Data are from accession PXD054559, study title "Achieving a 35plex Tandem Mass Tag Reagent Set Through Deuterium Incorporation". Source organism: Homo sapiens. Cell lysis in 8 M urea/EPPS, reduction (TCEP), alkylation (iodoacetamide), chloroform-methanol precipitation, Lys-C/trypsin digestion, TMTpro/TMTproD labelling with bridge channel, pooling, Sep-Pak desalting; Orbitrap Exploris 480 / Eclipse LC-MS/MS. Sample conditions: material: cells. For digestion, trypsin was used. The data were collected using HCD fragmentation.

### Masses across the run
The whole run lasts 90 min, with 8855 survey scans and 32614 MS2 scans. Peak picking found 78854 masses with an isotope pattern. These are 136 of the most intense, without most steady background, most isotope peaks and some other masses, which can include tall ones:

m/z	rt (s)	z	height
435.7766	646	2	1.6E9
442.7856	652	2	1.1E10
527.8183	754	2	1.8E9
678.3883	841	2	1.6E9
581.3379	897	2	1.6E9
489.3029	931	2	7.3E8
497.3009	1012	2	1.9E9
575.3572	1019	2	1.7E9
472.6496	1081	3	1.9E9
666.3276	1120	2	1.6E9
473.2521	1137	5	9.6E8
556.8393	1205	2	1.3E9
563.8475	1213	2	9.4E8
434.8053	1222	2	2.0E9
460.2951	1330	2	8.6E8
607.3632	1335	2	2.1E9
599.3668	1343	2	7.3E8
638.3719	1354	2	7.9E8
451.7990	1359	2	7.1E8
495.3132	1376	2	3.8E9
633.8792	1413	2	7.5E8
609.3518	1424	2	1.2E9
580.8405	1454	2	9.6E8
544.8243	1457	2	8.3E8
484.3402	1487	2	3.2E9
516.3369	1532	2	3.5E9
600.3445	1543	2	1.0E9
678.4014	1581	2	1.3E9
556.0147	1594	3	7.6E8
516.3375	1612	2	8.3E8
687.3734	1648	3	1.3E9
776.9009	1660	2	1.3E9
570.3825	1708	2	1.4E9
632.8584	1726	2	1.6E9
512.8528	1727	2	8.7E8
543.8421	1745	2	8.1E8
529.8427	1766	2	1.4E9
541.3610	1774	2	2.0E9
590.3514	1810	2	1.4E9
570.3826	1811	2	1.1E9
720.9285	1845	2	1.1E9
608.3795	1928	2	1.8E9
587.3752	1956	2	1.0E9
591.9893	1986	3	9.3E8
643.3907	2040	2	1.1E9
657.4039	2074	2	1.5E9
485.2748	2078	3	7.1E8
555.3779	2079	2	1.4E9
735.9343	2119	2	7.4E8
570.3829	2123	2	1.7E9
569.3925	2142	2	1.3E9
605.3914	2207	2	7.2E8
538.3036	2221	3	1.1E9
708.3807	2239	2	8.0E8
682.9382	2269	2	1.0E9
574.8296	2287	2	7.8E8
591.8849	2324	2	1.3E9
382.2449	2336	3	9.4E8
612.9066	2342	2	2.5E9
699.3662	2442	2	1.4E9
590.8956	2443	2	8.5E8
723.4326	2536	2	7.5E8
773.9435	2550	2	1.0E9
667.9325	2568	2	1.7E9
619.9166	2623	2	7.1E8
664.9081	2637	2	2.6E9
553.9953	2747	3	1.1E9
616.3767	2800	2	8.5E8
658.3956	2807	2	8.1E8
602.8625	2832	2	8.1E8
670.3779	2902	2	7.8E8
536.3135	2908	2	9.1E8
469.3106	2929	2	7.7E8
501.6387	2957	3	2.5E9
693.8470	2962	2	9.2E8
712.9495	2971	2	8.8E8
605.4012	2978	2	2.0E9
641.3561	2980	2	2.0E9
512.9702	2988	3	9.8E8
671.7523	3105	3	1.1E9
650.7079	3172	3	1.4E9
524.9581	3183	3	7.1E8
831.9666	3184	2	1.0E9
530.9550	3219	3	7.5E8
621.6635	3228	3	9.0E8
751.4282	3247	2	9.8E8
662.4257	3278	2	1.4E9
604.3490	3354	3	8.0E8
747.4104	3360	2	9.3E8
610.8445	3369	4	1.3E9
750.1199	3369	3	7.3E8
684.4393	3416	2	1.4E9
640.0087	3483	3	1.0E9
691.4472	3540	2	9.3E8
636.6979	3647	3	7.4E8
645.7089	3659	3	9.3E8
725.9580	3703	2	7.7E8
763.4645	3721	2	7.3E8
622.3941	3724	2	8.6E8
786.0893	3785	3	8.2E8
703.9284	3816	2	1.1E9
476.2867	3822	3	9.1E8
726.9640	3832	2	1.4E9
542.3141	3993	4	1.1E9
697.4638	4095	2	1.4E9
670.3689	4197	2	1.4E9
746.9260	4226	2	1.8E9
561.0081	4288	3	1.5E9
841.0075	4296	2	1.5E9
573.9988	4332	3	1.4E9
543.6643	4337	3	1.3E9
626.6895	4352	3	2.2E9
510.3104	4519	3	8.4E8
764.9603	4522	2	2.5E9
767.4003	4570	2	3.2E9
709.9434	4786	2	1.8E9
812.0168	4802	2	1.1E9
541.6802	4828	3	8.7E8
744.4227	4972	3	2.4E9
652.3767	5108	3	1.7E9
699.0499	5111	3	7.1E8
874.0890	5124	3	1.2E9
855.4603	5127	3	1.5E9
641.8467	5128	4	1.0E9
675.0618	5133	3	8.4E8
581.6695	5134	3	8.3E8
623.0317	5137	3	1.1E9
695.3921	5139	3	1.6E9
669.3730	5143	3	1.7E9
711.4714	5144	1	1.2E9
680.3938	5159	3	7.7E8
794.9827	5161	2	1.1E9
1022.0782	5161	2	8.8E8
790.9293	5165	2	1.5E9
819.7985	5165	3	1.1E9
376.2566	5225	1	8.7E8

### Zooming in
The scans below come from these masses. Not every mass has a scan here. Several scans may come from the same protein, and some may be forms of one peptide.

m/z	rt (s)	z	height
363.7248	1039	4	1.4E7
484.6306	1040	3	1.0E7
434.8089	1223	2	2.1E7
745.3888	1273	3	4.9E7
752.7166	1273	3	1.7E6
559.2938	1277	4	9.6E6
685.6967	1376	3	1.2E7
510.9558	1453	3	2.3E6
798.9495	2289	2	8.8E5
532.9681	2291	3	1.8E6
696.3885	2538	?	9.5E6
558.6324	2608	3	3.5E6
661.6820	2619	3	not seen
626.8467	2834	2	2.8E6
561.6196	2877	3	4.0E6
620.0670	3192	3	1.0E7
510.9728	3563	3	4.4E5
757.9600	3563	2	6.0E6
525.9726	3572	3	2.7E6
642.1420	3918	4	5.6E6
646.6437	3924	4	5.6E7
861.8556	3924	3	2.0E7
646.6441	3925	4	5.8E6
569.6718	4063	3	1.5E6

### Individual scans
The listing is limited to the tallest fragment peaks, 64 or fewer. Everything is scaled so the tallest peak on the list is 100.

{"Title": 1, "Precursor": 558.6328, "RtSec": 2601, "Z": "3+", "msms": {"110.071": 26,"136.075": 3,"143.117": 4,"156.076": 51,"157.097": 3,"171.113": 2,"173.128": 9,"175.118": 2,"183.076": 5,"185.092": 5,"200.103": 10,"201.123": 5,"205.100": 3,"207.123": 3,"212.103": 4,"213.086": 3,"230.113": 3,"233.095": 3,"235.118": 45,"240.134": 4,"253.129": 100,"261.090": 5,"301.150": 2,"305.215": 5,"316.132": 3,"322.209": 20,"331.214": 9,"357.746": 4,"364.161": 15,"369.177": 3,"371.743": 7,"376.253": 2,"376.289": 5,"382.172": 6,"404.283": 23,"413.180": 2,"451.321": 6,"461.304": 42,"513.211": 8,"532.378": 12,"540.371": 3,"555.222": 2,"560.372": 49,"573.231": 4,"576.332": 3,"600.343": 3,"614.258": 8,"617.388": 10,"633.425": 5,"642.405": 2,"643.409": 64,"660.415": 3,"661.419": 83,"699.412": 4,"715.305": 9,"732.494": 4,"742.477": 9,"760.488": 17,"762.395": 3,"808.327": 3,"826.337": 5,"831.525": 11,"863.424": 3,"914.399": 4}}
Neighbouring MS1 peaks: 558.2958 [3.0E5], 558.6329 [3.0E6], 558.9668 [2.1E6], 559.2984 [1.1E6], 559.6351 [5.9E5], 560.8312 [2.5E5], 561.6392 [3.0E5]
Leading candidate: (+304.21)-VGVTVAQTTMEPH
Posterior probability: 0.99
Also possible: none
From: Glutamine--tRNA ligase (QARS1, P47897)
Peak labels: 253.129 (y2) | 661.419 (b4) | 643.409 (b4-H2O) | 156.076 (y1) | 560.372 (b3) | 235.118 (y2-H2O) | 461.304 (b2) | 110.071 (Imm-H) | 404.283 (b1) | 760.488 (b5) | 364.161 (y3-H2O) | 532.378 (a3) | 831.525 (b6) | 200.103 (internal AQ) | 742.477 (b5-H2O) | 173.128 (internal VT-CO) | 715.305 (y6) | 614.258 (y5) | 513.211 (y4) | 382.172 (y3) | 826.337 (y7-NH3) | 376.289 (a1) | 305.215 (cleaved tag) | 261.090 (internal ME) | 633.425 (a4) | 201.123 (internal VT) | 732.494 (a5) | 914.399 (y8) | 143.117 (internal VA-CO) | 212.103 (internal QT-H2O) | 233.095 (internal TM) | 230.113 (internal QT) | 205.100 (internal TM-CO) | 157.097 (internal GV) | 171.113 (internal VA) | 413.180 (y7-H2O 2+) | 301.150 (internal AQT)

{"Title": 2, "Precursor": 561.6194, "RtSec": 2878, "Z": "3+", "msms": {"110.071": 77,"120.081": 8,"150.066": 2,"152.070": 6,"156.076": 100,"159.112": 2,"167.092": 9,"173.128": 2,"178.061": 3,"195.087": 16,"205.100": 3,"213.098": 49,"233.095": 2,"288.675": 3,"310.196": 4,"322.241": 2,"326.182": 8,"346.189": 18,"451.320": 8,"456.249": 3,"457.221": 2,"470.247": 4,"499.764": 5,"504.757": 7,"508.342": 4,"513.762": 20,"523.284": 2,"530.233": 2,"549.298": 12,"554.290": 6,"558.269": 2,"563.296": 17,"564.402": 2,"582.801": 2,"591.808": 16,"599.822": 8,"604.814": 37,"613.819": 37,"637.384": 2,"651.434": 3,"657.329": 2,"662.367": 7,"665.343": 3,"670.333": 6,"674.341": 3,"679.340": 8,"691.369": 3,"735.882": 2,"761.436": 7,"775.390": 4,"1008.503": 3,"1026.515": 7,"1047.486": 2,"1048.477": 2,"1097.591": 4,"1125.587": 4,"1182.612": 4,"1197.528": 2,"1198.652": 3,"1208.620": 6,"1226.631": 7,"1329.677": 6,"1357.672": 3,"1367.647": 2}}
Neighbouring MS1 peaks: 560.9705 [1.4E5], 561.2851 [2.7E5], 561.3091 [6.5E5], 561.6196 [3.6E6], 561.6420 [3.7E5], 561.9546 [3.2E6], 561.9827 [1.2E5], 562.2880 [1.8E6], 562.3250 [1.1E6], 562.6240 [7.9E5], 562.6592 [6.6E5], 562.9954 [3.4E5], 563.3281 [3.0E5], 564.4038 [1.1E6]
Leading candidate: (+304.21)-RDDTFSVTMLGH
Posterior probability: 0.99
Also possible: none
From: Cell division cycle protein 16 homolog (CDC16, Q13042)
Peak labels: 156.076 (y1) | 110.071 (Imm-H) | 213.098 (y2) | 613.819 (b8 2+) | 604.814 (b8-H2O 2+) | 513.762 (b6 2+) | 346.189 (b3 2+) | 563.296 (b7 2+) | 195.087 (y2-H2O) | 679.340 (b9 2+) | 120.081 (Imm-F) | 326.182 (y3) | 1226.631 (b8) | 1026.515 (b6) | 504.757 (b6-H2O 2+) | 554.290 (b7-H2O 2+) | 1208.620 (b8-H2O) | 1329.677 (a9) | 670.333 (b9-H2O 2+) | 1097.591 (a7) | 1125.587 (b7) | 470.247 (b5 2+) | 775.390 (b4-NH3) | 691.369 (b3) | 674.341 (b3-NH3) | 1008.503 (b6-H2O) | 1357.672 (b9) | 205.100 (internal TM-CO) | 288.675 (b2 2+) | 558.269 (y5) | 457.221 (y4) | 233.095 (internal TM) | 735.882 (b10 2+)

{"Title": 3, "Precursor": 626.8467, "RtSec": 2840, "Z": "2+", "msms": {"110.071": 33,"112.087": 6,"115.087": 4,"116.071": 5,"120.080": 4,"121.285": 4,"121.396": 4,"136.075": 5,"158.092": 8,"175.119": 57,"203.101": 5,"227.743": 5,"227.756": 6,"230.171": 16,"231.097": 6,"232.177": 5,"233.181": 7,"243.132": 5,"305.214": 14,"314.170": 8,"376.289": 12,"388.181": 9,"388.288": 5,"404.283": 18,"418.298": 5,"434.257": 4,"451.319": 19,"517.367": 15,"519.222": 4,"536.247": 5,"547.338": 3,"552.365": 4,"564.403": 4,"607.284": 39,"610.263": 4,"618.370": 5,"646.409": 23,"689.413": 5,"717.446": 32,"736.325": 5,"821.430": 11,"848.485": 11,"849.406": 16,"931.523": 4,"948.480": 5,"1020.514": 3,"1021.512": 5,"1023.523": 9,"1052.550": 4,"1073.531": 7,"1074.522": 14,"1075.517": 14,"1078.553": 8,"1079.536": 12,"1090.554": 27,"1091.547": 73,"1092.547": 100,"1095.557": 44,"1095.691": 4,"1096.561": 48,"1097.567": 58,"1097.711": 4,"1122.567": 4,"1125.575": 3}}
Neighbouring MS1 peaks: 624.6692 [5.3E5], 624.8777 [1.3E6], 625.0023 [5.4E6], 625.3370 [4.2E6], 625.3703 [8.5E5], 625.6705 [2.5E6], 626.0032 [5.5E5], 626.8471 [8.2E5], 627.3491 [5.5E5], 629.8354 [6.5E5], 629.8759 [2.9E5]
Leading candidate: (+304.21)-VLEAMTER
Posterior probability: 0.99
Also possible: none
From: Protein diaphanous homolog 1 (DIAPH1, O60610)
Peak labels: 175.119 (y1) | 607.284 (y5) | 717.446 (b4) | 646.409 (b3) | 404.283 (b1) | 849.406 (y7) | 517.367 (b2) | 305.214 (cleaved tag) | 376.289 (a1) | 848.485 (b5) | 388.181 (y3-NH3) | 314.170 (internal LEA) | 158.092 (y1-NH3) | 112.087 (Imm-R-NH3) | 536.247 (y4) | 736.325 (y6) | 931.523 (b6-H2O) | 519.222 (y4-NH3)

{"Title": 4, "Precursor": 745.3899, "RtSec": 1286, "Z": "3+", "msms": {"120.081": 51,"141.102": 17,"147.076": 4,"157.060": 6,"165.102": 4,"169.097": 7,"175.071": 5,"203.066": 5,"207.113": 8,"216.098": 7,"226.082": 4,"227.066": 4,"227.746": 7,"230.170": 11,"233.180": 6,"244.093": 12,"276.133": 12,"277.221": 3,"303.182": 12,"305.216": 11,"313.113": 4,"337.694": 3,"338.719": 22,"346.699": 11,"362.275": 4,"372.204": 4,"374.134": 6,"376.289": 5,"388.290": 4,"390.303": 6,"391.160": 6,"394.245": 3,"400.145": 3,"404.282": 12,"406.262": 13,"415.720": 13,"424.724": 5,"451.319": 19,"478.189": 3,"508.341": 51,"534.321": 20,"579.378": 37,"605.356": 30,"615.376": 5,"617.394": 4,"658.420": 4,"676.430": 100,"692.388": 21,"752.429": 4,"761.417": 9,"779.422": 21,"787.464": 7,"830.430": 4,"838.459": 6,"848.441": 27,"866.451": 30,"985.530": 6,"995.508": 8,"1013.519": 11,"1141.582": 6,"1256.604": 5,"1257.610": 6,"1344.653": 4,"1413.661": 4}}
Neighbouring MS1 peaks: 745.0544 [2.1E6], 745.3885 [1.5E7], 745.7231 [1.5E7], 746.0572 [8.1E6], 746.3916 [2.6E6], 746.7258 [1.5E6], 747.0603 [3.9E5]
Leading candidate: (+304.21)-TQASSSFQDSSQPAGK(+304.21)
Posterior probability: 0.99
Also possible: none
From: 28S rRNA (cytosine(4447)-C(5))-methyltransferase (NOP2, P46087)
Peak labels: 676.430 (y4) | 508.341 (y2) | 120.081 (Imm-F) | 579.378 (y3) | 866.451 (b6) | 605.356 (b3) | 848.441 (b6-H2O) | 338.719 (y4 2+) | 692.388 (b4) | 779.422 (b5) | 534.321 (b2) | 451.319 (y1) | 141.102 (internal PA-CO) | 406.262 (b1) | 244.093 (internal QD) | 276.133 (internal FQ) | 305.216 (cleaved tag) | 1013.519 (b7) | 761.417 (b5-H2O) | 995.508 (b7-H2O) | 216.098 (internal SQ) | 787.464 (y5-NH3) | 169.097 (internal PA) | 838.459 (a6) | 1141.582 (b8) | 1257.610 (b9 M+1) | 157.060 (internal SS-H2O) | 391.160 (internal FQD) | 985.530 (a7) | 175.071 (internal SS) | 203.066 (internal DS) | 1256.604 (b9) | 147.076 (internal SS-CO) | 658.420 (y4-H2O) | 478.189 (internal SFQD)

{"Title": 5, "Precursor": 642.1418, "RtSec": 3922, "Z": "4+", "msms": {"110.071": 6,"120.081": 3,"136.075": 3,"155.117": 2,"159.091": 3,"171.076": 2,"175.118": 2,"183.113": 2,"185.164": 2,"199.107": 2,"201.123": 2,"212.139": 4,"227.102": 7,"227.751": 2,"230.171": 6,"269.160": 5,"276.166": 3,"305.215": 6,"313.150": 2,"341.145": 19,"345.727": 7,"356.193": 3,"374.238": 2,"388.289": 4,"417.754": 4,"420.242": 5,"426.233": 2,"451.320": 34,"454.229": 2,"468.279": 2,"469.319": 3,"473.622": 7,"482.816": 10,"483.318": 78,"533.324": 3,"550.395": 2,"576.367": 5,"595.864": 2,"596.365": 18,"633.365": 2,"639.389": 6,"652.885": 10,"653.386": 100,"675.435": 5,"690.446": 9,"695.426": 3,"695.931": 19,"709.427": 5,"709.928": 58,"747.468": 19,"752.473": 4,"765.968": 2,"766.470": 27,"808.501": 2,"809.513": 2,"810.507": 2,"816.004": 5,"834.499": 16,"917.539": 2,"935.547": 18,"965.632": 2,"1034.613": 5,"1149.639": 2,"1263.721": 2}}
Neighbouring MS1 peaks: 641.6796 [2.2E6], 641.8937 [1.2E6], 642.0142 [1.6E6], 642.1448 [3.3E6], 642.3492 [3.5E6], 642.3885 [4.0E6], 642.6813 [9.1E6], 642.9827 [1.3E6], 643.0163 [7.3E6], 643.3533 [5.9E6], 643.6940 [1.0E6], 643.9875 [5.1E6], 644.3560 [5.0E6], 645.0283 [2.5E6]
Leading candidate: (+304.21)-DLK(+304.21)PENILVTSGGT(-18.01)VK(+304.21)
Posterior probability: 0.85
Also possible: none
From: Cyclin-dependent kinase 4 (CDK4, P11802)
Peak labels: 653.386 (b6 2+) | 483.318 (b3 2+) | 709.928 (b7 2+) | 451.320 (y1) | 766.470 (b8 2+) | 341.145 (internal PEN) | 747.468 (y5) | 935.547 (y7) | 596.365 (b5 2+) | 834.499 (y6) | 690.446 (y4) | 345.727 (y4 2+) | 227.102 (internal PE) | 305.215 (cleaved tag) | 1034.613 (y8) | 420.242 (b1) | 816.004 (b9 2+) | 417.754 (y6 2+) | 533.324 (b2) | 183.113 (internal T(-18.01)V) | 454.229 (internal PENI) | 374.238 (y5 2+) | 199.107 (internal PE-CO) | 965.632 (b3) | 468.279 (y7 2+) | 917.539 (y7-H2O) | 155.117 (internal T(-18.01)V-CO) | 201.123 (internal VT)

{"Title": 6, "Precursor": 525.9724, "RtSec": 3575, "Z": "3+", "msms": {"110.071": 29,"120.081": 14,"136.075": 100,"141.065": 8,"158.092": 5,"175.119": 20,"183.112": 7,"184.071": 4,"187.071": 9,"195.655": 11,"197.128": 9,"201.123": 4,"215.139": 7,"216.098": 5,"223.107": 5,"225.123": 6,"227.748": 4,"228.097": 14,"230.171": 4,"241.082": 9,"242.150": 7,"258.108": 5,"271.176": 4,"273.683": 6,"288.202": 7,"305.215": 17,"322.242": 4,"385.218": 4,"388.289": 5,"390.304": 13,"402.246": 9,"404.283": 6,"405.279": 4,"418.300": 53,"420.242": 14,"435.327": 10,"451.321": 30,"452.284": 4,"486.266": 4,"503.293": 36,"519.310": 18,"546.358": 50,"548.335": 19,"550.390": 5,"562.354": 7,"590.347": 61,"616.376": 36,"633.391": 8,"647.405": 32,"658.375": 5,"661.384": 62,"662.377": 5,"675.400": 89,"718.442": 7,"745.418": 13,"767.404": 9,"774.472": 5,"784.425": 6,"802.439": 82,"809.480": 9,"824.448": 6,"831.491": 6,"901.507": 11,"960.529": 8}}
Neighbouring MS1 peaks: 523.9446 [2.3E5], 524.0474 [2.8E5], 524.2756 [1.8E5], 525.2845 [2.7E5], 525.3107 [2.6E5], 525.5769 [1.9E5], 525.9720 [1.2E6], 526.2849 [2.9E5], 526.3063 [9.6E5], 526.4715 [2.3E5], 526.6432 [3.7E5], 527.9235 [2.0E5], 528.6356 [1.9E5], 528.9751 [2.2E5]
Leading candidate: (+304.21)-IQEVGEITNLR
Posterior probability: 0.99
Also possible: none
From: Laminin subunit beta-3 (LAMB3, Q13751)
Peak labels: 675.400 (b3) | 802.439 (y7) | 418.300 (b1) | 546.358 (b2) | 503.293 (y4) | 616.376 (y5) | 647.405 (a3) | 175.119 (y1) | 305.215 (cleaved tag) | 745.418 (y6) | 390.304 (a1) | 901.507 (y8) | 197.128 (internal IT-H2O) | 187.071 (internal GE) | 402.246 (y3) | 960.529 (b6) | 215.139 (internal IT) | 288.202 (y2) | 831.491 (b5) | 784.425 (y7-H2O) | 216.098 (internal TN) | 158.092 (y1-NH3) | 658.375 (b3-NH3) | 774.472 (b4) | 258.108 (internal QE) | 271.176 (y2-NH3) | 385.218 (y3-NH3) | 486.266 (y4-NH3)

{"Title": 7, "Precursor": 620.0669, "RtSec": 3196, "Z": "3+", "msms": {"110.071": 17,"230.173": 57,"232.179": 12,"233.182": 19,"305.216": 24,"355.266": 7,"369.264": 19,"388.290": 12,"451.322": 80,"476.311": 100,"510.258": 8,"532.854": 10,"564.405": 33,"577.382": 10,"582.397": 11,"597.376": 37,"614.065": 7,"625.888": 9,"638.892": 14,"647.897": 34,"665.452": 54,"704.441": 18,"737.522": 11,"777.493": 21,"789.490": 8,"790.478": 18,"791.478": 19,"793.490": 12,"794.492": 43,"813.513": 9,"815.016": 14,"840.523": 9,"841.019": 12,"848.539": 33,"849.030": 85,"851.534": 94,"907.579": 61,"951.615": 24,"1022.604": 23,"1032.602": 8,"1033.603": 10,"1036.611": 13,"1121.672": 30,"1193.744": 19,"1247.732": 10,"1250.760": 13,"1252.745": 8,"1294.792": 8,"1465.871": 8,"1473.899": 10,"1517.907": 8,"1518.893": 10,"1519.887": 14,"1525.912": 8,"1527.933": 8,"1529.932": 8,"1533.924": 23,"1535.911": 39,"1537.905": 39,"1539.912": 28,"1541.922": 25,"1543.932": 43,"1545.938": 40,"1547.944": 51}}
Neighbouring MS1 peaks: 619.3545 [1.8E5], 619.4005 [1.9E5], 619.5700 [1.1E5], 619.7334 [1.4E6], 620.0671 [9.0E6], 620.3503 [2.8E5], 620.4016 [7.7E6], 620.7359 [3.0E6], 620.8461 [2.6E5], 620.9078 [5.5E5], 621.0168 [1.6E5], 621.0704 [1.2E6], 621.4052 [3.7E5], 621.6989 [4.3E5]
Leading candidate: (+304.21)-K(+304.21)VDLETLK(+304.21)
Posterior probability: 0.99
Also possible: none
From: Remodeling and spacing factor 1 (RSF1, Q96T23)
Peak labels: 476.311 (b3 2+) | 451.322 (y1) | 907.579 (y5) | 665.452 (y3) | 794.492 (y4) | 597.376 (b5 2+) | 647.897 (b6 2+) | 564.405 (y2) | 1121.672 (y7) | 305.216 (cleaved tag) | 951.615 (b3) | 1022.604 (y6) | 369.264 (b1 2+) | 1193.744 (b5) | 704.441 (b7 2+) | 638.892 (b6-H2O 2+) | 737.522 (b1) | 532.854 (b4 2+) | 1294.792 (b6) | 614.065 (p-H2O 3+)

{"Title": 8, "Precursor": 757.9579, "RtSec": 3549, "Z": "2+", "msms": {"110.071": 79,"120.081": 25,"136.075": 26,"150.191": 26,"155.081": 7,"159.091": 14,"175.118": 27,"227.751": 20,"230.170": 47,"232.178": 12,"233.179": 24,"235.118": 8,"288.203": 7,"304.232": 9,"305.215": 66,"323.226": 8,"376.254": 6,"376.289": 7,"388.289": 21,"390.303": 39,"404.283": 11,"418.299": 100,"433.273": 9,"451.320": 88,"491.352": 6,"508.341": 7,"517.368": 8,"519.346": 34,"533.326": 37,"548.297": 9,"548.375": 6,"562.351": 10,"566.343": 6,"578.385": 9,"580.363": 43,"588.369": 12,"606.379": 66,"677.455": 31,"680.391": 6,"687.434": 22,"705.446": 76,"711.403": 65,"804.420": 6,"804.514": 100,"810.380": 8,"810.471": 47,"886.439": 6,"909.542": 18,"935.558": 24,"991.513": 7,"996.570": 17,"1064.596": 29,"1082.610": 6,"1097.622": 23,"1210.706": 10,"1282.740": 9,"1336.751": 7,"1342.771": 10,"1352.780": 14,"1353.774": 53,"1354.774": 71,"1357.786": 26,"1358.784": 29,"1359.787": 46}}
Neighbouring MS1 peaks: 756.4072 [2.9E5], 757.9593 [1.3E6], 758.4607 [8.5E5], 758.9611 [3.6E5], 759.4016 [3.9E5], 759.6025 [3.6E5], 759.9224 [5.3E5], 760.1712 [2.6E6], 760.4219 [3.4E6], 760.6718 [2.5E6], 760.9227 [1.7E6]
Leading candidate: (+304.21)-LTSVVMEK(+304.21)
Posterior probability: 0.99
Also possible: none
From: Cell division cycle protein 16 homolog (CDC16, Q13042)
Peak labels: 418.299 (b1) | 804.514 (b5) | 451.320 (y1) | 705.446 (b4) | 305.215 (cleaved tag) | 606.379 (b3) | 711.403 (y3) | 810.471 (y4) | 580.363 (y2) | 390.303 (a1) | 519.346 (b2) | 677.455 (a4) | 1064.596 (b7) | 935.558 (b6) | 1097.622 (y7) | 687.434 (b4-H2O) | 909.542 (y5) | 996.570 (y6) | 588.369 (b3-H2O) | 562.351 (y2-H2O) | 578.385 (a3) | 491.352 (a2)

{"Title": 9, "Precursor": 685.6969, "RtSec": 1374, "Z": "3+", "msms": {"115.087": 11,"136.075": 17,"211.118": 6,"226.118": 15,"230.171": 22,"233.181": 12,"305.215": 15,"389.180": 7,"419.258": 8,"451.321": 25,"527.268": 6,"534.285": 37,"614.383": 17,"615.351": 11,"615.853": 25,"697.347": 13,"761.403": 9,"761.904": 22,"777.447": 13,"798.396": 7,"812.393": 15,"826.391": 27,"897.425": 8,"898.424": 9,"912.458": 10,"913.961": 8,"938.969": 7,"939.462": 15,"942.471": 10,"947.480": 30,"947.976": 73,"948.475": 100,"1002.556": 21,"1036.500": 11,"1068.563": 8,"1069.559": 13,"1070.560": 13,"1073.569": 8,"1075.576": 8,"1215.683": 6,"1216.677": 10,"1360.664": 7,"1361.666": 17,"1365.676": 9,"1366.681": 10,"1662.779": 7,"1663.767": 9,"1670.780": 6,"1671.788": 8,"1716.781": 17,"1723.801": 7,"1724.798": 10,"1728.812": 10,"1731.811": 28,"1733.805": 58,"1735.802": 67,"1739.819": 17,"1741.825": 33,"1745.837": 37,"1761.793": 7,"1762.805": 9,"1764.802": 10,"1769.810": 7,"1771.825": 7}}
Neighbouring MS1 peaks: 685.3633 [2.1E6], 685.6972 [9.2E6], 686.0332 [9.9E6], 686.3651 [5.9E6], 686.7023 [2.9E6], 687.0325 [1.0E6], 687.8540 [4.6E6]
Leading candidate: (+304.21)-NDYEARPQYYK(+304.21)
Posterior probability: 0.99
Also possible: none
From: Protein diaphanous homolog 1 (DIAPH1, O60610)
Peak labels: 534.285 (b2) | 826.391 (b4) | 451.321 (y1) | 1002.556 (y5) | 136.075 (Imm-Y) | 614.383 (y2) | 305.215 (cleaved tag) | 697.347 (b3) | 777.447 (y3) | 1036.500 (b6-NH3) | 615.351 (y7 2+) | 898.424 (b5 M+1) | 761.403 (y9 2+) | 897.425 (b5) | 419.258 (b1) | 798.396 (a4) | 389.180 (internal PQY) | 527.268 (b6 2+)

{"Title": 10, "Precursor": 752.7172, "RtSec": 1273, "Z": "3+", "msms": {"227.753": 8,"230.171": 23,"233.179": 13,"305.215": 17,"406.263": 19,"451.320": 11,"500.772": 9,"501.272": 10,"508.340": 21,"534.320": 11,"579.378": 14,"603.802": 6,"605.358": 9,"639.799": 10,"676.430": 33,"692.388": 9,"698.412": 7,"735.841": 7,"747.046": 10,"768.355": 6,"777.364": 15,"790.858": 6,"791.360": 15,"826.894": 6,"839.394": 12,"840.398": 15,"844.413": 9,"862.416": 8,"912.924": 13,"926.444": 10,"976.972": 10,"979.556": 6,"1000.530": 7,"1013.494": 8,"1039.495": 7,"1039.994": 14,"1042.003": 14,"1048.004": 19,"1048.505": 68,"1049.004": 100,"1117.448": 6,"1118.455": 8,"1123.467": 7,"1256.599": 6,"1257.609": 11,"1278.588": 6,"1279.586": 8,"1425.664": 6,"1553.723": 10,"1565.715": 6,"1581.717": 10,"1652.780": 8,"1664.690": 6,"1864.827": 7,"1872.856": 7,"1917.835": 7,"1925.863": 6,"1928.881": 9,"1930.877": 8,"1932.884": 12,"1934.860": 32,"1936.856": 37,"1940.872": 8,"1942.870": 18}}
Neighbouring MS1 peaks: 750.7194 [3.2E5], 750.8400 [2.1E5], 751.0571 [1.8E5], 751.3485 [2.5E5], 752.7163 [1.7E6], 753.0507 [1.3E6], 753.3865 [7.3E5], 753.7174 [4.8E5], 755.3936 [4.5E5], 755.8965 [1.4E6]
Leading candidate: unassigned

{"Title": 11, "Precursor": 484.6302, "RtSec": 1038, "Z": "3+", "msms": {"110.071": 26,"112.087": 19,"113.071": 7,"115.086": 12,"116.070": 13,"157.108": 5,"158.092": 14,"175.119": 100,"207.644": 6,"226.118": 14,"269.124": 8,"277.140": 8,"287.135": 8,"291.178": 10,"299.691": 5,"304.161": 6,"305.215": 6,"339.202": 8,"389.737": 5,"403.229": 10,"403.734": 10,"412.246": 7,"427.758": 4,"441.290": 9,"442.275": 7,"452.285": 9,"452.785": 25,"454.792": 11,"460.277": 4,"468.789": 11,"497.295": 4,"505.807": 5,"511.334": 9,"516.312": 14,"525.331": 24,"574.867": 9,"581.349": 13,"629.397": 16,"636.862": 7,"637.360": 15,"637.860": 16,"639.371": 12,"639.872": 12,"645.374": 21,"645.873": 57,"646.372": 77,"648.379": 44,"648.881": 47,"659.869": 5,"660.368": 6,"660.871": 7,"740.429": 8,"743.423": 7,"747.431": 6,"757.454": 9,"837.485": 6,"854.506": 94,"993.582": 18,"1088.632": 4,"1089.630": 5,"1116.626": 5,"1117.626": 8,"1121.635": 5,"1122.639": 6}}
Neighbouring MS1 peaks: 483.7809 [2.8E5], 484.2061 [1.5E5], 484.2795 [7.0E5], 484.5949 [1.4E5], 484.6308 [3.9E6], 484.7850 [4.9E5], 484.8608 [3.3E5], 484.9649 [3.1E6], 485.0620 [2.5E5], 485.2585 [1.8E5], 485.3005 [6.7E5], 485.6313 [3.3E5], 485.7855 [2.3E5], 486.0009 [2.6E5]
Leading candidate: (+304.21)-HRPQLLVER
Posterior probability: 0.99
Also possible: none
From: Glutamine--tRNA ligase (QARS1, P47897)
Peak labels: 175.119 (y1) | 854.506 (y7) | 110.071 (Imm-H) | 525.331 (b6 2+) | 112.087 (Imm-R-NH3) | 993.582 (y8-NH3) | 629.397 (y5) | 158.092 (y1-NH3) | 516.312 (y4) | 226.118 (internal PQ) | 581.349 (b2-NH3) | 468.789 (b5 2+) | 291.178 (b2-NH3 2+) | 403.734 (b4-NH3 2+) | 403.229 (y3) | 452.285 (internal PQLL) | 574.867 (b7 2+) | 757.454 (y6) | 287.135 (y2-NH3) | 339.202 (internal PQL) | 740.429 (y6-NH3) | 442.275 (b1) | 412.246 (b4 2+) | 837.485 (y7-NH3) | 305.215 (cleaved tag) | 304.161 (y2) | 299.691 (b2 2+) | 505.807 (y8 2+) | 157.108 (y1-H2O) | 497.295 (y8-NH3 2+) | 460.277 (b5-NH3 2+) | 427.758 (y7 2+)

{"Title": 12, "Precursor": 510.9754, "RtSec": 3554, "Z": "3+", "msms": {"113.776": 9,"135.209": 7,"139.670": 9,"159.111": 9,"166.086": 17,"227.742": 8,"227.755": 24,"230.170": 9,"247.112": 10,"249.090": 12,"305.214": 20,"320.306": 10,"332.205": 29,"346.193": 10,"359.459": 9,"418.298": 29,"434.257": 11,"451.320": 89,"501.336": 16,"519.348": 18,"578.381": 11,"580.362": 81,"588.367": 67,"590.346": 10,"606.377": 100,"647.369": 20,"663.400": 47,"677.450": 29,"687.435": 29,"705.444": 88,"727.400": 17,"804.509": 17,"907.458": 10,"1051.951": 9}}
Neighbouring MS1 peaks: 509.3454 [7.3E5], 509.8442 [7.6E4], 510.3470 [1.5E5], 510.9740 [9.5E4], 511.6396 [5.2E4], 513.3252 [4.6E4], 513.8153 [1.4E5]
Relative to scan 8, the neutral mass is about 16.00 Da heavier. The peaks in common include scan 8's b1, b2, b3, b4, b5, y1 and y2. Shifted by that mass: scan 8's y3 to 727.400.
Leading candidate: (+304.21)-LTSVVM(+15.99)EK(+304.21)
Posterior probability: 0.99
Also possible: none
From: Cell division cycle protein 16 homolog (CDC16, Q13042)
Peak labels: 606.377 (b3) | 451.320 (y1) | 705.444 (b4) | 580.362 (y2) | 588.367 (b3-H2O) | 663.400 (y3-CH4SO) | 677.450 (a4) | 418.298 (b1) | 687.435 (b4-H2O) | 305.214 (cleaved tag) | 519.348 (b2) | 727.400 (y3) | 804.509 (b5) | 501.336 (b2-H2O) | 578.381 (a3) | 247.112 (internal VM(+15.99))

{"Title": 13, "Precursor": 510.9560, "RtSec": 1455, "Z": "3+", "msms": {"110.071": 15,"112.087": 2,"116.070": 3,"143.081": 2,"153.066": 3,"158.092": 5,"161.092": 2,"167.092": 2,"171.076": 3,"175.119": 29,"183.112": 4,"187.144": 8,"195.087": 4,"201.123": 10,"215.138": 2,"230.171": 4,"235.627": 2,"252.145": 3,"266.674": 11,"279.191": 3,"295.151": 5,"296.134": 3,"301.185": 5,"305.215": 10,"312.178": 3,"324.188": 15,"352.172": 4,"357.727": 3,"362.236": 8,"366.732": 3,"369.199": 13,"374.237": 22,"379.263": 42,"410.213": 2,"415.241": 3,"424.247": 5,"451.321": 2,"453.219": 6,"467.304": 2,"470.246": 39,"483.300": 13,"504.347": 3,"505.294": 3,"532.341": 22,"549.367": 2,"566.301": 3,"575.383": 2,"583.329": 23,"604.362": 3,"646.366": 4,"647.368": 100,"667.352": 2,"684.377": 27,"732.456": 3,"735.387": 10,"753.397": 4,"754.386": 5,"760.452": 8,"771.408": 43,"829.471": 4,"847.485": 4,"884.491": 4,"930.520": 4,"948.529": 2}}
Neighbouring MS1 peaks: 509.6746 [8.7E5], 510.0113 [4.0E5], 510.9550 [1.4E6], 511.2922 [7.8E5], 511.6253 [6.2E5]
Leading candidate: (+304.21)-GK(+42.01)DISTITGHR
Posterior probability: 0.90
Also possible: none
From: Remodeling and spacing factor 1 (RSF1, Q96T23)
Peak labels: 647.368 (b3) | 771.408 (y7) | 470.246 (y4) | 175.119 (y1) | 684.377 (y6) | 583.329 (y5) | 532.341 (b2) | 324.188 (b3 2+) | 110.071 (Imm-H) | 369.199 (y3) | 266.674 (b2 2+) | 305.215 (cleaved tag) | 201.123 (internal IS) | 760.452 (b4) | 187.144 (internal TI-CO) | 362.236 (b1) | 453.219 (y4-NH3) | 295.151 (y2-NH3) | 158.092 (y1-NH3) | 424.247 (b5 2+) | 754.386 (y7-NH3) | 183.112 (internal IS-H2O) | 753.397 (y7-H2O) | 930.520 (b6-H2O) | 195.087 (internal GH) | 352.172 (y3-NH3) | 829.471 (b5-H2O) | 847.485 (b5) | 884.491 (y8) | 504.347 (a2) | 312.178 (y2) | 732.456 (a4) | 415.241 (b5-H2O 2+) | 566.301 (y5-NH3) | 296.134 (internal TGH) | 667.352 (y6-NH3) | 235.627 (y4 2+) | 112.087 (Imm-R-NH3) | 167.092 (internal GH-CO) | 948.529 (b6) | 215.138 (internal TI)

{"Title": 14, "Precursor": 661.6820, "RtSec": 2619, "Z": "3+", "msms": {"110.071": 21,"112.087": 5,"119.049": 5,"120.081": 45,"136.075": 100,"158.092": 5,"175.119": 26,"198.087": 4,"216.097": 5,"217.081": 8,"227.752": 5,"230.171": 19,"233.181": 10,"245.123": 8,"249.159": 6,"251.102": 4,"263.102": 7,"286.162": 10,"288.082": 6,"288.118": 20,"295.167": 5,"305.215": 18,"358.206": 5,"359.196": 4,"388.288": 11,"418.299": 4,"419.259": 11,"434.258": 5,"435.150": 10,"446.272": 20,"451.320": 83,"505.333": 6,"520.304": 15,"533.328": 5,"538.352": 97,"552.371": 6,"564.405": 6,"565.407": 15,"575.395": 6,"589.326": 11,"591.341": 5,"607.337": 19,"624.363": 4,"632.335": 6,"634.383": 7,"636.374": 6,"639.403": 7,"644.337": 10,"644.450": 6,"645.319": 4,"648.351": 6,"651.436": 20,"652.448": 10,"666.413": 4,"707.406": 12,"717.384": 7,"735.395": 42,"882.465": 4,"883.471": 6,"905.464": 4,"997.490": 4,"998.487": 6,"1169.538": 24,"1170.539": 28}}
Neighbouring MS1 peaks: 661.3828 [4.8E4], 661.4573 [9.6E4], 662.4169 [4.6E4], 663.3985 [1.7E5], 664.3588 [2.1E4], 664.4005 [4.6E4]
Leading candidate: (+304.21)-NTSQFDGDYISK(+304.21)
Posterior probability: 0.99
Also possible: none
From: SUN domain-containing ossification factor (SUCO, Q9UBS9)
Peak labels: 136.075 (Imm-Y) | 538.352 (y2) | 451.320 (y1) | 120.081 (Imm-F) | 735.395 (b4) | 1170.539 (b8 M+1) | 1169.538 (b8) | 651.436 (y3) | 607.337 (b3) | 305.215 (cleaved tag) | 520.304 (b2) | 589.326 (b3-H2O) | 419.259 (b1) | 435.150 (internal FDGD) | 717.384 (b4-H2O) | 263.102 (internal FD) | 288.082 (internal DGD) | 216.097 (internal SQ) | 882.465 (b5) | 997.490 (b6) | 198.087 (internal SQ-H2O)

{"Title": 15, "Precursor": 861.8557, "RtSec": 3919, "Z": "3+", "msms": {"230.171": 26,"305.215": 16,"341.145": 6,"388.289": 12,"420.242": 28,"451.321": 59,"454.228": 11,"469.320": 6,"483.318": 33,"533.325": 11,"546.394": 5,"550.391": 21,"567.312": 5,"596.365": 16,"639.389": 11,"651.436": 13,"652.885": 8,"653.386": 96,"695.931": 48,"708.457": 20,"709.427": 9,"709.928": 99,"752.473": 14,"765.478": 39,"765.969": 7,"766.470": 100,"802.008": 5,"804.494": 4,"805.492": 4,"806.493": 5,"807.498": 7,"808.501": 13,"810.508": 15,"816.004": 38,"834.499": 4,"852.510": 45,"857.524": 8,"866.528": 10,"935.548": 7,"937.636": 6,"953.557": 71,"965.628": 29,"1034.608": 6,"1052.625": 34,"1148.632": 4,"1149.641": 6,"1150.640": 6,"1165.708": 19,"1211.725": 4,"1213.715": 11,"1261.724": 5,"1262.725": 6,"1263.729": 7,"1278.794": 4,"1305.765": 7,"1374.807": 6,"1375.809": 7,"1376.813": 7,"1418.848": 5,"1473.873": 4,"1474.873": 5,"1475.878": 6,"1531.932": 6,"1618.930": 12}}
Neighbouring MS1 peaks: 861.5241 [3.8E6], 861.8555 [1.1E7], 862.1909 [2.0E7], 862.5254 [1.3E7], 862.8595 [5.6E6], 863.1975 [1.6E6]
Against scan 5, this peptide measures about 18.01 Da heavier. Shared peaks include that scan's b3, b3 2+, b5 2+, b6 2+, b7 2+, b8 2+, b9 2+ and y1. Moved by the same mass: that scan's y4 to 708.457, y5 to 765.478, y6 to 852.510, y7 to 953.557, y8 to 1052.625.
Leading candidate: (+304.21)-DLK(+304.21)PENILVTSGGTVK(+304.21)
Posterior probability: 0.99
Also possible: none
From: Cyclin-dependent kinase 4 (CDK4, P11802)
Peak labels: 766.470 (b8 2+) | 709.928 (b7 2+) | 653.386 (b6 2+) | 953.557 (y7) | 451.321 (y1) | 852.510 (y6) | 765.478 (y5) | 816.004 (b9 2+) | 1052.625 (y8) | 483.318 (b3 2+) | 965.628 (b3) | 420.242 (b1) | 550.391 (y2) | 708.457 (y4) | 1165.708 (y9) | 596.365 (b5 2+) | 305.215 (cleaved tag) | 651.436 (y3) | 1618.930 (y13) | 454.228 (internal PENI) | 533.325 (b2) | 866.528 (b10 2+) | 857.524 (b10-H2O 2+) | 935.548 (y7-H2O) | 807.498 (b9-NH3 2+) | 1376.813 (y11-NH3 M+1) | 1305.765 (b6) | 1375.809 (y11-NH3) | 341.145 (internal PEN) | 937.636 (a3) | 1531.932 (b8) | 1034.608 (y8-H2O) | 1418.848 (b7) | 546.394 (internal LK(+304.21)) | 567.312 (internal PENIL) | 834.499 (y6-H2O) | 1278.794 (y10)

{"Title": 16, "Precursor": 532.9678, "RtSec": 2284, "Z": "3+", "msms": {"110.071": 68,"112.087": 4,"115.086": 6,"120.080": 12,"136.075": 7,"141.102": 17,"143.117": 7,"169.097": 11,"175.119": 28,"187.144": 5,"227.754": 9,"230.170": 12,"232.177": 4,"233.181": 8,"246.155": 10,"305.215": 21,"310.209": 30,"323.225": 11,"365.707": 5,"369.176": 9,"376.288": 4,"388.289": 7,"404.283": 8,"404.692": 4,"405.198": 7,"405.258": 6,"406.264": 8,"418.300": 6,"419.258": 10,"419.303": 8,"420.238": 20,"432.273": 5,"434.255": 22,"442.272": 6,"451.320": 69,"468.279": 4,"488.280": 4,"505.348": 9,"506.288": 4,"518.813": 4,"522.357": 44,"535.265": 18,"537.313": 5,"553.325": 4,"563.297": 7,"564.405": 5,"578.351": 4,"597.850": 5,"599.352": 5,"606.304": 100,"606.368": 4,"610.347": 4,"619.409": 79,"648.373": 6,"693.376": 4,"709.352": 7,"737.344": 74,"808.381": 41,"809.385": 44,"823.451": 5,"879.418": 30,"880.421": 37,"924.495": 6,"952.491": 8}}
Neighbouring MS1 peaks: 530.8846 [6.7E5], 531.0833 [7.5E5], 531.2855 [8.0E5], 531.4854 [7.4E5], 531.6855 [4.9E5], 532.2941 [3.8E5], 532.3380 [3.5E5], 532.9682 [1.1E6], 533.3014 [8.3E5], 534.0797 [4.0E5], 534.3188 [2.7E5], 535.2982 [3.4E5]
Leading candidate: (+304.21)-DDAMAAVPAK(+304.21)
Posterior probability: 0.99
Also possible: none
From: Protein diaphanous homolog 1 (DIAPH1, O60610)
Peak labels: 606.304 (b3) | 619.409 (y3) | 737.344 (b4) | 451.320 (y1) | 522.357 (y2) | 808.381 (b5) | 879.418 (b6) | 310.209 (y3 2+) | 305.215 (cleaved tag) | 420.238 (b1) | 535.265 (b2) | 141.102 (internal PA-CO) | 169.097 (internal PA) | 709.352 (a4)

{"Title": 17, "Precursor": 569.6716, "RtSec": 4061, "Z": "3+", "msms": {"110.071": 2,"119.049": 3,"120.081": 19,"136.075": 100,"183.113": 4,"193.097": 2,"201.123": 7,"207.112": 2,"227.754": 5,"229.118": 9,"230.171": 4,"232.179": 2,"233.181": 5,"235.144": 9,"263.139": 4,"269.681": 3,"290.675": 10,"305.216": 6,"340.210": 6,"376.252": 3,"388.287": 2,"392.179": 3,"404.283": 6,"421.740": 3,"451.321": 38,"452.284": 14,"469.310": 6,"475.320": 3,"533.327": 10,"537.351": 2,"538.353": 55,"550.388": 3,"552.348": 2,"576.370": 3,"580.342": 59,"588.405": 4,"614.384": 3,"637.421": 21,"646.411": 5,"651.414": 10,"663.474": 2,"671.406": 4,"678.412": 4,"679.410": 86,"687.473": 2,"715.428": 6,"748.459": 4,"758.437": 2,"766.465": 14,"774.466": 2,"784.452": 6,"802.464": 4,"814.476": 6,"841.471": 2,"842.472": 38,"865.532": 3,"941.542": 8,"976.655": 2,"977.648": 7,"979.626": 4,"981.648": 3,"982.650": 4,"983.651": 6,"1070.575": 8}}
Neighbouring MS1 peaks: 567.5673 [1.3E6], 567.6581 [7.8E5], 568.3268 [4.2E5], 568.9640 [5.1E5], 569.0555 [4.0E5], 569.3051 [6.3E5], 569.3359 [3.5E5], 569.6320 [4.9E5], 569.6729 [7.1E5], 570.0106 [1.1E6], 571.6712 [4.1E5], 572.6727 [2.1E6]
Leading candidate: (+304.21)-FQVYVEVSK(+304.21)
Posterior probability: 0.99
Also possible: none
From: N-myc-interactor (NMI, Q13287)
Peak labels: 136.075 (Imm-Y) | 679.410 (b3) | 580.342 (b2) | 538.353 (y2) | 842.472 (b4) | 451.321 (y1) | 637.421 (y3) | 120.081 (Imm-F) | 452.284 (b1) | 766.465 (y4) | 651.414 (a3) | 235.144 (internal VY-CO) | 229.118 (internal VE) | 1070.575 (b6) | 941.542 (b5) | 201.123 (internal VE-CO) | 814.476 (a4) | 305.216 (cleaved tag) | 748.459 (y4-H2O) | 263.139 (internal VY) | 269.681 (y2 2+) | 865.532 (y5) | 392.179 (internal YVE) | 552.348 (a2)

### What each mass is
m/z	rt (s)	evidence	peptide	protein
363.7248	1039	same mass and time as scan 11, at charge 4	(+304.21)-HRPQLLVER	QARS1
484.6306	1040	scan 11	(+304.21)-HRPQLLVER	QARS1
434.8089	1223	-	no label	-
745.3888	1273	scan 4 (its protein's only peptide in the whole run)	(+304.21)-TQASSSFQDSSQPAGK(+304.21)	NOP2 (rests on one peptide)
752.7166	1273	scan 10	no label	-
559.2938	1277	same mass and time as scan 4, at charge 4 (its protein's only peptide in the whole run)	(+304.21)-TQASSSFQDSSQPAGK(+304.21)	NOP2 (rests on one peptide)
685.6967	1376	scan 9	(+304.21)-NDYEARPQYYK(+304.21)	DIAPH1
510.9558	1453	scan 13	(+304.21)-GK(+42.01)DISTITGHR	RSF1
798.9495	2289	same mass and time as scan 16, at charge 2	(+304.21)-DDAMAAVPAK(+304.21)	DIAPH1
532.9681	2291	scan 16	(+304.21)-DDAMAAVPAK(+304.21)	DIAPH1
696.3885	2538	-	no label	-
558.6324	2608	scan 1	(+304.21)-VGVTVAQTTMEPH	QARS1
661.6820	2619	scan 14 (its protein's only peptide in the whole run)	(+304.21)-NTSQFDGDYISK(+304.21)	SUCO (rests on one peptide)
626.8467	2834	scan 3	(+304.21)-VLEAMTER	DIAPH1
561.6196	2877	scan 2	(+304.21)-RDDTFSVTMLGH	CDC16
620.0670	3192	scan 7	(+304.21)-K(+304.21)VDLETLK(+304.21)	RSF1
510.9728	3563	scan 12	(+304.21)-LTSVVM(+15.99)EK(+304.21)	CDC16
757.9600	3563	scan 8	(+304.21)-LTSVVMEK(+304.21)	CDC16
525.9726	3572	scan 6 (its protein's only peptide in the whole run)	(+304.21)-IQEVGEITNLR	LAMB3 (rests on one peptide)
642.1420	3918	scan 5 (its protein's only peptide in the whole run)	(+304.21)-DLK(+304.21)PENILVTSGGT(-18.01)VK(+304.21)	CDK4 (rests on one peptide)
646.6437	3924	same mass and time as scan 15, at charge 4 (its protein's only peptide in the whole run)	(+304.21)-DLK(+304.21)PENILVTSGGTVK(+304.21)	CDK4 (rests on one peptide)
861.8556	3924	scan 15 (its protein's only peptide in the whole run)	(+304.21)-DLK(+304.21)PENILVTSGGTVK(+304.21)	CDK4 (rests on one peptide)
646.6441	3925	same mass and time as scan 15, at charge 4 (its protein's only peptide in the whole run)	(+304.21)-DLK(+304.21)PENILVTSGGTVK(+304.21)	CDK4 (rests on one peptide)
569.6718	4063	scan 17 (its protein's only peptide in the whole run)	(+304.21)-FQVYVEVSK(+304.21)	NMI (rests on one peptide)

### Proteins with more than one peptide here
- Scans 1 and 11: 2 peptides of Glutamine--tRNA ligase (QARS1, P47897). These scans cover residues 133-141 and 539-551 of its 775 residues.
- Scans 2, 8 and 12: 2 peptides of Cell division cycle protein 16 homolog (CDC16, Q13042). These scans cover residues 253-260 and 510-521 of its 620 residues.
- Scans 3, 9 and 16: 3 peptides of Protein diaphanous homolog 1 (DIAPH1, O60610). These scans cover residues 279-286, 422-432 and 1240-1249 of its 1272 residues.
- Scans 7 and 13: 2 peptides of Remodeling and spacing factor 1 (RSF1, Q96T23). These scans cover residues 663-670 and 1049-1059 of its 1441 residues.